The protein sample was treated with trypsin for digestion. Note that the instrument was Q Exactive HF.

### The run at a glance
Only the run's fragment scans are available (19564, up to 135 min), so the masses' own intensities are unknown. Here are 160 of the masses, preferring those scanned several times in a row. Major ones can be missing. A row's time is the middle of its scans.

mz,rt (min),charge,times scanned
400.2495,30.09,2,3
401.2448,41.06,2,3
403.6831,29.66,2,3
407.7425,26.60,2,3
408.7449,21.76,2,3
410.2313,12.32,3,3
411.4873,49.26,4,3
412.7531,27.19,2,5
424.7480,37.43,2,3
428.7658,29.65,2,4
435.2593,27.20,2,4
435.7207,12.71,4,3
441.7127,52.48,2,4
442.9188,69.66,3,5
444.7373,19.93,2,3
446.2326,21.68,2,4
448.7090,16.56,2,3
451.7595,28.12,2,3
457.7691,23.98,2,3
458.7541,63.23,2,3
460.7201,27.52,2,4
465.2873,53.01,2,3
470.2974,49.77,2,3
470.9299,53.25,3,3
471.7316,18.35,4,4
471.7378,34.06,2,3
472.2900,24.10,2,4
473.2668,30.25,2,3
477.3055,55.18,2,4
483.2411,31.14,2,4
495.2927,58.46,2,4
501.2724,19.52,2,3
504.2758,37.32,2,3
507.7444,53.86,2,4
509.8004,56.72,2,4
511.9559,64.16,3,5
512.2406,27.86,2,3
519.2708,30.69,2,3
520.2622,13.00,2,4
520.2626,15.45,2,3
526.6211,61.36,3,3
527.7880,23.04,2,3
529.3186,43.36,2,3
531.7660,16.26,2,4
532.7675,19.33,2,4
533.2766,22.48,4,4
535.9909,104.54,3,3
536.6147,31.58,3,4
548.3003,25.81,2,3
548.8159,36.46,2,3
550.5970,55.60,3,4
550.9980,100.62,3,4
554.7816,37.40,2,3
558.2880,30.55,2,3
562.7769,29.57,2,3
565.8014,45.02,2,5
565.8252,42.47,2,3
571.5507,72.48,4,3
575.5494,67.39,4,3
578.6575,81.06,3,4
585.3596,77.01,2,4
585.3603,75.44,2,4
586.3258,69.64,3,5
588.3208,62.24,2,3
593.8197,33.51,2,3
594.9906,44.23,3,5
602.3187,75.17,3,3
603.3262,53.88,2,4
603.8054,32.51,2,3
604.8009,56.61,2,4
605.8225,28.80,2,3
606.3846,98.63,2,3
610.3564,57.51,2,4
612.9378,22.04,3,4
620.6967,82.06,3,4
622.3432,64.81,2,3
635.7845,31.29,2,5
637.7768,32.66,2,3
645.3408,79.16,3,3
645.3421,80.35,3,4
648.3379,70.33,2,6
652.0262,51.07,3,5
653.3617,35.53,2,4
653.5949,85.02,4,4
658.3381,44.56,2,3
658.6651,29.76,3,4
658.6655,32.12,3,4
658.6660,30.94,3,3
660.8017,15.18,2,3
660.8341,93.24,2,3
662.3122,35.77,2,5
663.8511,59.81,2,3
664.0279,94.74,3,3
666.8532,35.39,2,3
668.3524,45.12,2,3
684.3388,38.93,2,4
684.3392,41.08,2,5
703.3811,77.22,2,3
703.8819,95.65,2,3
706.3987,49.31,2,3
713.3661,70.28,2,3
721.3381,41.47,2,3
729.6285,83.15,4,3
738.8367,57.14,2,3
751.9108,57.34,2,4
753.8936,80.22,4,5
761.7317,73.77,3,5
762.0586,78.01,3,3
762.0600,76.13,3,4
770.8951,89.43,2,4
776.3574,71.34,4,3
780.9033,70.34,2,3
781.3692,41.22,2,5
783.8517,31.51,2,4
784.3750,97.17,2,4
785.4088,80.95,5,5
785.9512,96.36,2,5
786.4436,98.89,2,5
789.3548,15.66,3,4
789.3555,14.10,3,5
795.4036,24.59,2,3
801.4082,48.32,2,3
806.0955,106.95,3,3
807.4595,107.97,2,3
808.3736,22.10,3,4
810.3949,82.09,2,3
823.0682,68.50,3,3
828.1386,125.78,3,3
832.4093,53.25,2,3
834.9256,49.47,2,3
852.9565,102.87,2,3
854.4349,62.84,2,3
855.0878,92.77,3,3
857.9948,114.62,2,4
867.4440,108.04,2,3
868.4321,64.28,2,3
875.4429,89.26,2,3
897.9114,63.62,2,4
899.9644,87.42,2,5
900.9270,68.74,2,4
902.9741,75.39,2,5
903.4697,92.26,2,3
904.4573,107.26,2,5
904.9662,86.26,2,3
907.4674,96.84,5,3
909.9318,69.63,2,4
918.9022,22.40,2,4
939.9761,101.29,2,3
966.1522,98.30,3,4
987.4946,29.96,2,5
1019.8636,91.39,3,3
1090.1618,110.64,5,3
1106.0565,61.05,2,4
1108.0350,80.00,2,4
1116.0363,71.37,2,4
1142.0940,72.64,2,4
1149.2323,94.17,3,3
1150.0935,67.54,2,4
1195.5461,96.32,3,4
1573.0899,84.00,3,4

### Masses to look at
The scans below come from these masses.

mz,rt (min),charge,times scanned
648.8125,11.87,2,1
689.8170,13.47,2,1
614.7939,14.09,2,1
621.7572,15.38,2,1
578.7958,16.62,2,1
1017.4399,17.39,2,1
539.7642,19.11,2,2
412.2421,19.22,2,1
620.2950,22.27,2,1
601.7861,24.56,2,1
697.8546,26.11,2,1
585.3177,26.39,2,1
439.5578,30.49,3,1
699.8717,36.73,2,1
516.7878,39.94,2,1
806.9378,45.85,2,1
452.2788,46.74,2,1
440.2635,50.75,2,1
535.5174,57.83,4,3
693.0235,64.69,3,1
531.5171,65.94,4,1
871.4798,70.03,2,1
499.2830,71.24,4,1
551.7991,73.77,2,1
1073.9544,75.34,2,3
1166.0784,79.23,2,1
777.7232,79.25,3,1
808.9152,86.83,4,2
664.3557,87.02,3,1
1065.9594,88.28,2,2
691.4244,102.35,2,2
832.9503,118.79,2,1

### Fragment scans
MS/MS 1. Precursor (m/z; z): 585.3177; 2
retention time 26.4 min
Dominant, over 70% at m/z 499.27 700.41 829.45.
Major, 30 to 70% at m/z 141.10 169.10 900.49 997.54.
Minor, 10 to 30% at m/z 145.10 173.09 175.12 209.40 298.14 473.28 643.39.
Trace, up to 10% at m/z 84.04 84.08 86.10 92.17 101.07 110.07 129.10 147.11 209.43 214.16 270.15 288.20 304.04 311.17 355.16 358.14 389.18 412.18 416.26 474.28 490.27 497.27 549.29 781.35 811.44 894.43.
Matches:
* TAPAEGGIGQLR | 99%
Matched peaks: imm(E-H2O) at 84.04, imm(L/I) at 86.10, imm(Q) at 101.07, int. AP-CO at 141.10, a2 at 145.10, int. AP at 169.10, b2 at 173.09, y1 at 175.12, b3 at 270.15, y2 at 288.20, int. PAE at 298.14, int. PAEG at 355.16, int. PAEGG at 412.18, y3 at 416.26, y4 at 473.28, y10-H2O^2 at 490.27, y10^2 at 499.27, y6 at 643.39, y7 at 700.41, y8-H2O at 811.44, y8 at 829.45, y9 at 900.49, y10 at 997.54

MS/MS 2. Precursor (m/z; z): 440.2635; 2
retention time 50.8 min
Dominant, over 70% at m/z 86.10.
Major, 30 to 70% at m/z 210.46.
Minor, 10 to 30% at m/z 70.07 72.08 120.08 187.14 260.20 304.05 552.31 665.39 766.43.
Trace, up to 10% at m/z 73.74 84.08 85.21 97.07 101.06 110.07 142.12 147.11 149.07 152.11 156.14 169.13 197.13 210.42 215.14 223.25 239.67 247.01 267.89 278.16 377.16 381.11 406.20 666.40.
Matches:
* LTLYELK | 99%
Matched peaks: imm(K-NH3) at 84.08, imm(L/I) at 86.10, y1 at 147.11, a2 at 187.14, b2-H2O at 197.13, b2 at 215.14, y2 at 260.20, int. LYE at 406.20, y4 at 552.31, y5 at 665.39, y6 at 766.43

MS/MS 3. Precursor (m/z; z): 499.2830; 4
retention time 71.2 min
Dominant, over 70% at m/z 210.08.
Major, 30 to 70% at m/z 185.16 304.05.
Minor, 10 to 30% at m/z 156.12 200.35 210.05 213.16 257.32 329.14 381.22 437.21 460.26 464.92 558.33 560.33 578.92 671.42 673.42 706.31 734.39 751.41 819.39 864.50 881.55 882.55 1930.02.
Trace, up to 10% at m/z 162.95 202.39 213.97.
Matches:
* LGHEPGDLVLVIQELPHK | 90%
Matched peaks: y3 at 381.22, b4 at 437.21, b7 at 706.31, y6-NH3 at 734.39, y6 at 751.41, b8 at 819.39, y7 at 864.50

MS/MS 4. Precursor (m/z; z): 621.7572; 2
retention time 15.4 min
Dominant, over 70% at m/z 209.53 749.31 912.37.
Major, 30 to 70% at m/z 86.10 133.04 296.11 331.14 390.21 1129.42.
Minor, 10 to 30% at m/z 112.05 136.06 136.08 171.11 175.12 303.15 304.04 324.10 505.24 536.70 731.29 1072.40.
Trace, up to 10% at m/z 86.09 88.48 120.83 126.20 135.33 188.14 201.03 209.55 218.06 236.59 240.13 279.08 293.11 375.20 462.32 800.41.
Matches:
* LGC(+57.02)YEDDTNR | 99%
Matched peaks: imm(L/I) at 86.10, imm(C(cam)) at 133.04, imm(Y) at 136.08, b2 at 171.11, y1 at 175.12, int. GC(+57.02) at 218.06, int. YE at 293.11, int. C(+57.02)Y-CO at 296.11, a3 at 303.15, int. C(+57.02)Y at 324.10, b3 at 331.14, y3 at 390.21, y4 at 505.24, y8^2 at 536.70, y6-H2O at 731.29, y6 at 749.31, y7 at 912.37, y8 at 1072.40, y9 at 1129.42

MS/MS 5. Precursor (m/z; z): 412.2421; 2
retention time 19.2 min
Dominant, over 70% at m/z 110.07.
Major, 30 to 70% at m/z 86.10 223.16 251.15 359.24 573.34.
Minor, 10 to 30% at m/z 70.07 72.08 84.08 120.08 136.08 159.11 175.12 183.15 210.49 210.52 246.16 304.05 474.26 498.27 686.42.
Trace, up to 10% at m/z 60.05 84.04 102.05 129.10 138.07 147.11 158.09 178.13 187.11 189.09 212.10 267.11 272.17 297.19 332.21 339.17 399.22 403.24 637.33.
Matches:
* HLVDALR | 99%
Matched peaks: imm(V) at 72.08, imm(L/I) at 86.10, imm(H) at 110.07, y1-NH3 at 158.09, y1 at 175.12, a2 at 223.16, b2 at 251.15, b3-H2O at 332.21, y3 at 359.24, int. LVDA at 399.22, parent-H2O^2 at 403.24, y4 at 474.26, y5 at 573.34, y6 at 686.42

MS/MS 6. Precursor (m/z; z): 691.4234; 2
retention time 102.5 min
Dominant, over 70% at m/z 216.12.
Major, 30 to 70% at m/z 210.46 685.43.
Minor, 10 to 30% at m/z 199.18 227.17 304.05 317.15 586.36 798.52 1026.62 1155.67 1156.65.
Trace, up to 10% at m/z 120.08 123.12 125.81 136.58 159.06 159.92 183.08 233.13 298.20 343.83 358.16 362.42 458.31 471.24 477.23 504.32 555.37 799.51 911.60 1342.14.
Matches:
* LLEDLIVQGLLR | 99%
Matched peaks: a2 at 199.18, b2 at 227.17, int. LED at 358.16, y4 at 458.31, b4 at 471.24, y5 at 586.36, y6 at 685.43, y7 at 798.52, y8 at 911.60, y9 at 1026.62, y10 at 1155.67

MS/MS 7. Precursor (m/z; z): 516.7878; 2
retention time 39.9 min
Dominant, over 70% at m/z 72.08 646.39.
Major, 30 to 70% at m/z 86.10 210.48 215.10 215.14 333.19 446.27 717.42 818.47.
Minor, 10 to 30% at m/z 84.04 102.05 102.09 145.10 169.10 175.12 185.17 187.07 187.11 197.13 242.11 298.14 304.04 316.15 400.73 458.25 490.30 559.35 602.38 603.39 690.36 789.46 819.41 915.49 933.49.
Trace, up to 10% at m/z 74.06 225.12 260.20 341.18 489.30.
Matches:
* VDTASLLGTR | 99%
Matched peaks: imm(V) at 72.08, imm(T) at 74.06, imm(L/I) at 86.10, y1 at 175.12, a2 at 187.11, b2 at 215.10, b3-H2O at 298.14, b3 at 316.15, y3 at 333.19, y8-H2O^2 at 400.73, y4 at 446.27, y9-H2O^2 at 458.25, y5 at 559.35, y6 at 646.39, y7 at 717.42, y8 at 818.47, y9-H2O at 915.49, y9 at 933.49

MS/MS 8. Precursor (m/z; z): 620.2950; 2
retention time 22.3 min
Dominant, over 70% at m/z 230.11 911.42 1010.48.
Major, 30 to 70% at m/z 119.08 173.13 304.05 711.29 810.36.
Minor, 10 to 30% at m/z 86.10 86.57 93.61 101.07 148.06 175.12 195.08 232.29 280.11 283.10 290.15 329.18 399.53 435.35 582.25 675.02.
Matches:
* TQVTVEYEDR | 99%
Matched peaks: imm(Q) at 101.07, y1 at 175.12, b2 at 230.11, y2 at 290.15, b3 at 329.18, y4 at 582.25, y5 at 711.29, y6 at 810.36, y7 at 911.42, y8 at 1010.48

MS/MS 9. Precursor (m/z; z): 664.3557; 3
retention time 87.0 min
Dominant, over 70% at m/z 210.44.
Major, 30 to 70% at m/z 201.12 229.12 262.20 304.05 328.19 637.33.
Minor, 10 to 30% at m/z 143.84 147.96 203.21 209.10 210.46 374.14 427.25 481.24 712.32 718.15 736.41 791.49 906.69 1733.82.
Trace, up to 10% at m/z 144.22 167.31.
Matches:
* DLVVVPEM(+15.99)IGSVVGVYNGK | 90%
Matched peaks: a2 at 201.12, b2 at 229.12, b3 at 328.19, int. PEM(+15.99) at 374.14, b4 at 427.25, y4 at 481.24, y6 at 637.33, y7 at 736.41

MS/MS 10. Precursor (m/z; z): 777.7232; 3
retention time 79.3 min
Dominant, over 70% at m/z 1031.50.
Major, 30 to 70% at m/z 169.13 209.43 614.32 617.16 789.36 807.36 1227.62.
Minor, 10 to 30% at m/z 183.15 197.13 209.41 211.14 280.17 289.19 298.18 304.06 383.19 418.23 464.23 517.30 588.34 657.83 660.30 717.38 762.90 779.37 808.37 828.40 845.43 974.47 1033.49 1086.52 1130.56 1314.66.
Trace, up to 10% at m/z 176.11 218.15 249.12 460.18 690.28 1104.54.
Matches:
* FTGWTDVPLSPVGEQEAVEAAK | 99%
Matched peaks: int. VP-CO at 169.13, int. PL-CO at 183.15, int. VP at 197.13, int. PL at 211.14, y2 at 218.15, b2 at 249.12, int. PLS-H2O at 280.17, y3 at 289.19, int. PLS at 298.18, int. PVGE at 383.19, y4 at 418.23, int. GWTD at 460.18, y5 at 517.30, y6 at 588.34, y12^2 at 614.32, y13^2 at 657.83, b6-H2O at 690.28, y7 at 717.38, y15^2 at 762.90, a7 at 779.37, b7-H2O at 789.36, b7 at 807.36, y8-NH3 at 828.40, y8 at 845.43, y9 at 974.47, y10 at 1031.50, b10-H2O at 1086.52, b10 at 1104.54, y11 at 1130.56, y12 at 1227.62, y13 at 1314.66

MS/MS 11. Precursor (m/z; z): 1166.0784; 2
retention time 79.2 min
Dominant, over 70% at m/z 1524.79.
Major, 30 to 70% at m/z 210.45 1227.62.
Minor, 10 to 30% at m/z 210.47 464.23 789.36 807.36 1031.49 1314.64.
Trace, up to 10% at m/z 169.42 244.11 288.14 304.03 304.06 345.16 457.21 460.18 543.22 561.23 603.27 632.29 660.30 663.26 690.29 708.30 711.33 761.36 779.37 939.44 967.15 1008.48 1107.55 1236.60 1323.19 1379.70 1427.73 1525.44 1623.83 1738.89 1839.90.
The same neutral mass as scan 10, in a different charge state and at about the same time. Shared peaks include that scan's b7, y10, y12 and y13.
Matches:
* FTGWTDVPLSPVGEQEAVEAAK | 90%
Matched peaks: int. GW at 244.11, b3-H2O at 288.14, int. TGW at 345.16, int. GWTD at 460.18, b6-H2O at 690.29, b6 at 708.30, a7 at 779.37, b7-H2O at 789.36, b7 at 807.36, y10 at 1031.49, y12 at 1227.62, y13 at 1314.64, y14 at 1427.73, y15 at 1524.79, y16 at 1623.83, y17 at 1738.89

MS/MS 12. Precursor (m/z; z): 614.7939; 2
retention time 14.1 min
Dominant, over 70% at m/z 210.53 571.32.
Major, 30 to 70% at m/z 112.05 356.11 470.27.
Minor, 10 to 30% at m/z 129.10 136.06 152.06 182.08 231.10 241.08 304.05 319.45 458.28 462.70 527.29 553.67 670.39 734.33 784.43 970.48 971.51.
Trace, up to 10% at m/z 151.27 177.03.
Matches:
* EEDANVTPTPR | 99%
Matched peaks: a2 at 231.10, b2-H2O at 241.08, b3-H2O at 356.11, y4 at 470.27, y5 at 571.32, y6 at 670.39, y7 at 784.43, y9 at 970.48

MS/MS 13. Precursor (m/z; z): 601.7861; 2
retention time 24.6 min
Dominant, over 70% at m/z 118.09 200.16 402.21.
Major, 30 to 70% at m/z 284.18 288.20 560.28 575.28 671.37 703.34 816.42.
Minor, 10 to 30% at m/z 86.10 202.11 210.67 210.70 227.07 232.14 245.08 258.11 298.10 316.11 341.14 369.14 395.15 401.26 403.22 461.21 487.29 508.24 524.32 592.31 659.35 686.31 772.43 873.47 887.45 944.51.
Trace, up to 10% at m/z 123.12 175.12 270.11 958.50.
Matches:
* EDAALQGDDLR | 99%
Matched peaks: imm(L/I) at 86.10, y1 at 175.12, b2-H2O at 227.07, b2 at 245.08, int. DAA at 258.11, y2 at 288.20, b3-H2O at 298.10, b3 at 316.11, b4-H2O at 369.14, y5 at 575.28, y6-NH3 at 686.31, y6 at 703.34, y7 at 816.42, y8 at 887.45, y9 at 958.50

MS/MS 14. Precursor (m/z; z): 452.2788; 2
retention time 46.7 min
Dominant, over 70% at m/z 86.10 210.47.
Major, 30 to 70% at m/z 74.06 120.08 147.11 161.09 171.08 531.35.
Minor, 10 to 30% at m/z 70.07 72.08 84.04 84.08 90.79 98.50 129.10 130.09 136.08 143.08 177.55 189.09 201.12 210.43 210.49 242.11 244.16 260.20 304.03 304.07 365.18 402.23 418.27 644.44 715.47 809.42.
Matches:
* TSALLSALK | 99%
Matched peaks: a1 at 74.06, imm(K-NH3) at 84.08, imm(L/I) at 86.10, y1-H2O at 129.10, y1-NH3 at 130.09, y1 at 147.11, a2 at 161.09, b2-H2O at 171.08, b2 at 189.09, y4-NH3^2 at 201.12, b3-H2O at 242.11, y2 at 260.20, y4 at 418.27, y5 at 531.35, y6 at 644.44, y7 at 715.47

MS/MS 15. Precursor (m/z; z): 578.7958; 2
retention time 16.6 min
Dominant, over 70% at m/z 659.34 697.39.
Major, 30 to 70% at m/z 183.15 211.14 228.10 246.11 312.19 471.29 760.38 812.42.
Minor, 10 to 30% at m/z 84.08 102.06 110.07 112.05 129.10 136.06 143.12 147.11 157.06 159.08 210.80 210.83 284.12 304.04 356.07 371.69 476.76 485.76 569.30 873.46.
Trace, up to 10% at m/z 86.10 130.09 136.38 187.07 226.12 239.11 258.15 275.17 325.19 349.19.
Matches:
* DAPLTPASEQK | 99%
Matched peaks: imm(K-NH3) at 84.08, imm(L/I) at 86.10, imm(E) at 102.06, y1-H2O at 129.10, y1-NH3 at 130.09, y1 at 147.11, a2 at 159.08, b2 at 187.07, y2-NH3 at 258.15, y2 at 275.17, b3 at 284.12, int. PLT at 312.19, y7-H2O^2 at 371.69, y9-H2O^2 at 476.76, y9^2 at 485.76, y6 at 659.34, y7 at 760.38, y8 at 873.46

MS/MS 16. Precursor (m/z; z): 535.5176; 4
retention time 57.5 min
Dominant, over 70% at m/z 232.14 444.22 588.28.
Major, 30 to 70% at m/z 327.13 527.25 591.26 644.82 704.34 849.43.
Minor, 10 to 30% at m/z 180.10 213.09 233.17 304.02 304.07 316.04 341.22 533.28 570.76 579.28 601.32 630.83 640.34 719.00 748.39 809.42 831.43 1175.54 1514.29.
Matches:
* GLVHGHFTPDNLFIM(+15.99)PDGR | 99%
Matched peaks: int. PD at 213.09, y2 at 232.14, int. PDN at 327.13, y4 at 444.22, y5-CH4SO at 527.25, b11-H2O^2 at 579.28, b11^2 at 588.28, y5 at 591.26, b6 at 601.32, b12^2 at 644.82, y6 at 704.34, b7 at 748.39, b8-H2O at 831.43

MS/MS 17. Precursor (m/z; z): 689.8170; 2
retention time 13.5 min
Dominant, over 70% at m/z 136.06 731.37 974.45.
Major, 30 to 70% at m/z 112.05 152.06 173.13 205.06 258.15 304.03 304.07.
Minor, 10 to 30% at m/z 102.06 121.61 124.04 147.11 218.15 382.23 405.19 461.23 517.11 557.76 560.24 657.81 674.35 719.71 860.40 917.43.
Matches:
* SLGM(+15.99)GGEGGGVDQAK | 99%
Matched peaks: imm(E) at 102.06, y1 at 147.11, a2 at 173.13, int. GM(+15.99) at 205.06, y2 at 218.15, b3 at 258.15, b4 at 405.19, y4 at 461.23, y7 at 674.35, y8 at 731.37, y9 at 860.40, y10 at 917.43, y11 at 974.45

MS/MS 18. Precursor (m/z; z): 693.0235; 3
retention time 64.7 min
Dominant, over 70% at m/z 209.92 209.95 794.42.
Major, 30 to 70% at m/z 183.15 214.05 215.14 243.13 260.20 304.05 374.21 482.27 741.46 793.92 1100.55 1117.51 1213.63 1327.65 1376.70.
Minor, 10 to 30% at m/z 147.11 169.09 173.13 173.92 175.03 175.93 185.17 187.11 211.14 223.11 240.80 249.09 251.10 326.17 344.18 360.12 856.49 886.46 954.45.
Matches:
* LETM(+15.99)PLYLEDDIRPDIK | 99%
Matched peaks: y1 at 147.11, a2 at 215.14, b2 at 243.13, y2 at 260.20, b3-H2O at 326.17, b3 at 344.18, int. PLY at 374.21, int. DIRP at 482.27, y6 at 741.46, y13^2 at 793.92, y13^2 M+1 at 794.42, y7 at 856.49, y9 at 1100.55, y10 at 1213.63, y11 at 1376.70

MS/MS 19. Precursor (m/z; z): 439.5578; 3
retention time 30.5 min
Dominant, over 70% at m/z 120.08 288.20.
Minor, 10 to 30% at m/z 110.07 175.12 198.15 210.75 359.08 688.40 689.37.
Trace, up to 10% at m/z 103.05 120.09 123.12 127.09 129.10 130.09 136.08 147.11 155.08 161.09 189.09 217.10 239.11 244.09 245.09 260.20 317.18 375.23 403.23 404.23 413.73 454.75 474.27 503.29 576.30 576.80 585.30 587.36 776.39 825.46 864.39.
Matches:
* FNETHTIADLR | 99%
Matched peaks: imm(H) at 110.07, imm(F) at 120.08, y1 at 175.12, int. TH at 239.11, int. NE at 244.09, b2-NH3 at 245.09, y2 at 288.20, y3 at 403.23, y7-H2O^2 at 404.23, y8-H2O^2 at 454.75, y4 at 474.27, y10-H2O^2 at 576.30, y10-NH3^2 at 576.80, y10^2 at 585.30, y5 at 587.36, y6 at 688.40, y7 at 825.46

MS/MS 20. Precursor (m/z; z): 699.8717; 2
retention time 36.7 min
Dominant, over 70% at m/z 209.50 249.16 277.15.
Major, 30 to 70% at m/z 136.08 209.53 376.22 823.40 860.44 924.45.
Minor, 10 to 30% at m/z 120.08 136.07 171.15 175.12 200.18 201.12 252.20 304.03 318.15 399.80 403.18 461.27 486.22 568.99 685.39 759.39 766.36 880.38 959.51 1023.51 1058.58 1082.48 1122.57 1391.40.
Matches:
* YIVVTGGTM(+15.99)SGLGK | 90%
Matched peaks: imm(Y) at 136.08, int. VT at 201.12, a2 at 249.16, b2 at 277.15, b3 at 376.22, y5 at 461.27, y9 at 823.40, y10-CH4SO at 860.44, y10 at 924.45, y11-CH4SO at 959.51, y11 at 1023.51, y12-CH4SO at 1058.58, y12 at 1122.57

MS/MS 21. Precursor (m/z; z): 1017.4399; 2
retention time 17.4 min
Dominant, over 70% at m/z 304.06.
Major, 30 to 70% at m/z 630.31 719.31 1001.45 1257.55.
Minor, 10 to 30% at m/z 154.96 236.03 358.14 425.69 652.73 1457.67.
Matches:
* EVM(+15.99)SNEAANAAEGNPAGEEK | 60%
Matched peaks: b3-H2O at 358.14, y6 at 630.31, y10 at 1001.45, y13 at 1257.55, y15 at 1457.67

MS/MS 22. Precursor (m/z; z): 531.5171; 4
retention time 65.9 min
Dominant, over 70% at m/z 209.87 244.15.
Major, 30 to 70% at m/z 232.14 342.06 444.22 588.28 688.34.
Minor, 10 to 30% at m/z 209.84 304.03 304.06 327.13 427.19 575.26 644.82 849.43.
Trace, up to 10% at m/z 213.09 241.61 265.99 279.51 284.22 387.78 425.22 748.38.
Compared with scan 16, this peptide measures about 16.00 Da lighter. The peaks in common include that scan's b7, b11^2, b12^2, y2 and y4. Moved by the same mass: that scan's y5 to 575.26, y6 to 688.34.
Matches:
* GLVHGHFTPDNLFIMPDGR | 90%
Matched peaks: int. PD at 213.09, y2 at 232.14, int. PDN at 327.13, b8^2 at 425.22, y4-NH3 at 427.19, y4 at 444.22, y5 at 575.26, b11^2 at 588.28, b12^2 at 644.82, y6 at 688.34, b7 at 748.38, b8 at 849.43

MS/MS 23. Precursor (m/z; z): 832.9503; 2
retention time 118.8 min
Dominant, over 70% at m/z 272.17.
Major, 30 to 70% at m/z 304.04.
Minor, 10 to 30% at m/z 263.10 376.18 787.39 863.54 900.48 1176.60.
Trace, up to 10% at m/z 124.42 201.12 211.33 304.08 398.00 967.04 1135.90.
Matches:
* FDLIYLLLDTADPR | 90%
Matched peaks: b2 at 263.10, y2 at 272.17, b3 at 376.18, y7 at 787.39, y8 at 900.48

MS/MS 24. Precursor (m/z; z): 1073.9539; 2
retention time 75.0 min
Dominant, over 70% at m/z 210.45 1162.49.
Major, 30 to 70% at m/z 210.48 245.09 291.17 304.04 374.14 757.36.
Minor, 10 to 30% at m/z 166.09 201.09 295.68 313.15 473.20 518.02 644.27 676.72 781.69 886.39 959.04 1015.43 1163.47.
Matches:
* HYNTQIEEM(+15.99)PM(+15.99)EVAEFF | 90%
Matched peaks: y1 at 166.09, y2 at 313.15, int. EM(+15.99)P at 374.14, int. PM(+15.99)EV at 473.20, b5 at 644.27, b6 at 757.36, b7 at 886.39, b8 at 1015.43, b9 at 1162.49

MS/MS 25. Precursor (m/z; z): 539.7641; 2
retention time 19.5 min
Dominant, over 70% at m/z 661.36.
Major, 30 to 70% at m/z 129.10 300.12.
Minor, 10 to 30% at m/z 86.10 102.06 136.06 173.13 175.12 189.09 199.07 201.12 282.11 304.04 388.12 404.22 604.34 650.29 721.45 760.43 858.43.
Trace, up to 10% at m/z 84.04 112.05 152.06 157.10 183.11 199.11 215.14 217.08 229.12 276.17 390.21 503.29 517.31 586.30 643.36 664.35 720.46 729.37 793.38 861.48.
Matches:
* GVEEM(+15.99)LQTR | 99%
Matched peaks: imm(E-H2O) at 84.04, imm(L/I) at 86.10, imm(E) at 102.06, a2 at 129.10, b2 at 157.10, y1 at 175.12, y2 at 276.17, y3 at 404.22, y4 at 517.31, y5 at 664.35, y6 at 793.38, y7-CH4SO at 858.43

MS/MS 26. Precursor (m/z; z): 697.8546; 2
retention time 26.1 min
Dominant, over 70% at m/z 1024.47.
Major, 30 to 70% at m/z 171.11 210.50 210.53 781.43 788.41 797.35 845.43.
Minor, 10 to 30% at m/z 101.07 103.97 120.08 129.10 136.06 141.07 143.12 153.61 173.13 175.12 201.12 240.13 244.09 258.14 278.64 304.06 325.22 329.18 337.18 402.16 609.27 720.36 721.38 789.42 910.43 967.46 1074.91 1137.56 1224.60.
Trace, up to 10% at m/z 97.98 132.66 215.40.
Matches:
* VASIGGITSSTNC(+57.02)K | 90%
Matched peaks: y1-H2O at 129.10, a2 at 143.12, b2 at 171.11, b3-H2O at 240.13, b3 at 258.14, y5 at 609.27, y7 at 797.35, y8 at 910.43, y9 at 967.46, y10 at 1024.47, y11 at 1137.56, y12 at 1224.60

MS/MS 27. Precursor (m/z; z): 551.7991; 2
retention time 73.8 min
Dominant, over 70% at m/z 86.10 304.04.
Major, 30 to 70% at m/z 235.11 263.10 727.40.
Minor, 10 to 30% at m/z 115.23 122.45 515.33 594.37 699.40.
Matches:
* DFIPDLINR | 90%
Matched peaks: imm(L/I) at 86.10, a2 at 235.11, b2 at 263.10, y4 at 515.33, y6 at 727.40

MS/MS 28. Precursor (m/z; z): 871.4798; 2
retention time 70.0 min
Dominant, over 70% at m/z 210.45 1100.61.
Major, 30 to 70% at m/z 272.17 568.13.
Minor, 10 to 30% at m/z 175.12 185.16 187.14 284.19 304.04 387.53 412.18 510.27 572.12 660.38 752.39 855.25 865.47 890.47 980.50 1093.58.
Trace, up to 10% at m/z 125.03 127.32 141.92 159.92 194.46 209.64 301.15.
Matches:
* LVAETQPITEGFPALR | 90%
Matched peaks: y1 at 175.12, a2 at 185.16, b3 at 284.19, y6 at 660.38, y8 at 890.47, y10 at 1100.61

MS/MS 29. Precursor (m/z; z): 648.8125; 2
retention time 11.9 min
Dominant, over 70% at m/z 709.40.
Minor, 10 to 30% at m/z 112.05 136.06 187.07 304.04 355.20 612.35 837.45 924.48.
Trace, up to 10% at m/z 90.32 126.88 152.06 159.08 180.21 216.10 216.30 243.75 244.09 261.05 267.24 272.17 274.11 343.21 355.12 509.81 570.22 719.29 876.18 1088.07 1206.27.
Matches:
* GEGESQPPTAAPR | 99%
Matched peaks: a2 at 159.08, b2 at 187.07, a3 at 216.10, b3 at 244.09, y2 at 272.17, y3 at 343.21, b4-H2O at 355.12, y7^2 at 355.20, b6-H2O at 570.22, y6 at 612.35, y7 at 709.40, y8 at 837.45, y9 at 924.48

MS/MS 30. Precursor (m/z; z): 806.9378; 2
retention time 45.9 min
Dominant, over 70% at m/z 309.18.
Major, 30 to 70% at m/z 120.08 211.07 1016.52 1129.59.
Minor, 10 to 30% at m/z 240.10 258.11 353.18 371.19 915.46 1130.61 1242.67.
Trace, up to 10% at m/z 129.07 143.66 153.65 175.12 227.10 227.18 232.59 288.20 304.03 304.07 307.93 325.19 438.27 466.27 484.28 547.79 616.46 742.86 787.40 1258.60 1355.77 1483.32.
Matches:
* EQLILTQQQNELR | 99%
Matched peaks: y1 at 175.12, int. LI at 227.18, b2-H2O at 240.10, b2 at 258.11, y2 at 288.20, b3-H2O at 353.18, b3 at 371.19, b4-H2O at 466.27, b4 at 484.28, y6 at 787.40, y7 at 915.46, y8 at 1016.52, y9 at 1129.59, y10 at 1242.67, y11 at 1355.77

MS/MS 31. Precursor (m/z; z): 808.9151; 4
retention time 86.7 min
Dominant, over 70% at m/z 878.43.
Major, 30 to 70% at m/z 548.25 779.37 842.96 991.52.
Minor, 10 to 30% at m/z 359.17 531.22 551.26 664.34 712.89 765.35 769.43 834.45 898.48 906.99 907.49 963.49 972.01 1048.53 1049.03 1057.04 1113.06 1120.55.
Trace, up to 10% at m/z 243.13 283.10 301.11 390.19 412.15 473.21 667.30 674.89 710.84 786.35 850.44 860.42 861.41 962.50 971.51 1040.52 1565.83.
Matches: unidentified

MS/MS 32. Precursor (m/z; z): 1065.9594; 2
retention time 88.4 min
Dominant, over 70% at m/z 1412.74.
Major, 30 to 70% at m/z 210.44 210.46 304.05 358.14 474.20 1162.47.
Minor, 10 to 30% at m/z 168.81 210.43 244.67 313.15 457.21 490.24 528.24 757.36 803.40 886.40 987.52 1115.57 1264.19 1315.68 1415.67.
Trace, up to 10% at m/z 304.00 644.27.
Relative to scan 24, this peptide measures about 15.99 Da lighter. Shared peaks include that scan's b5, b6, b7, b9 and y2.
Matches:
* HYNTQIEEM(+15.99)PMEVAEFF | 90%
Matched peaks: y2 at 313.15, int. PME at 358.14, int. PMEV at 457.21, int. PMEVA at 528.24, b5 at 644.27, b6 at 757.36, b7 at 886.40, b9 at 1162.47

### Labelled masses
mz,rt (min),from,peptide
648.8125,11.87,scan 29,GEGESQPPTAAPR
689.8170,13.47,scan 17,SLGM(+15.99)GGEGGGVDQAK
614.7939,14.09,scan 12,EEDANVTPTPR
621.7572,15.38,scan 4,LGC(+57.02)YEDDTNR
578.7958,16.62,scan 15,DAPLTPASEQK
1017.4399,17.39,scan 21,EVM(+15.99)SNEAANAAEGNPAGEEK (uncertain)
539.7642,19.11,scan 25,GVEEM(+15.99)LQTR
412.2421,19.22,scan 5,HLVDALR
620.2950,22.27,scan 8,TQVTVEYEDR
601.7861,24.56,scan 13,EDAALQGDDLR
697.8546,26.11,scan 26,VASIGGITSSTNC(+57.02)K
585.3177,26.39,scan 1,TAPAEGGIGQLR
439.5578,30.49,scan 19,FNETHTIADLR
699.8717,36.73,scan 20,YIVVTGGTM(+15.99)SGLGK
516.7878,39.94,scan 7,VDTASLLGTR
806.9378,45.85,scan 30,EQLILTQQQNELR
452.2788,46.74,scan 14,TSALLSALK
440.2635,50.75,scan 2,LTLYELK
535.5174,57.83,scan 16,GLVHGHFTPDNLFIM(+15.99)PDGR
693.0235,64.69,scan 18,LETM(+15.99)PLYLEDDIRPDIK
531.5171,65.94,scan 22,GLVHGHFTPDNLFIMPDGR
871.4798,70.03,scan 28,LVAETQPITEGFPALR
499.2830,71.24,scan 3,LGHEPGDLVLVIQELPHK
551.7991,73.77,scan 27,DFIPDLINR
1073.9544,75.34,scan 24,HYNTQIEEM(+15.99)PM(+15.99)EVAEFF
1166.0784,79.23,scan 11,FTGWTDVPLSPVGEQEAVEAAK
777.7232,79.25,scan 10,FTGWTDVPLSPVGEQEAVEAAK
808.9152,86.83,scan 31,unassigned
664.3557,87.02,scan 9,DLVVVPEM(+15.99)IGSVVGVYNGK
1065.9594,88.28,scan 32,HYNTQIEEM(+15.99)PMEVAEFF
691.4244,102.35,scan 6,LLEDLIVQGLLR
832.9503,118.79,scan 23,FDLIYLLLDTADPR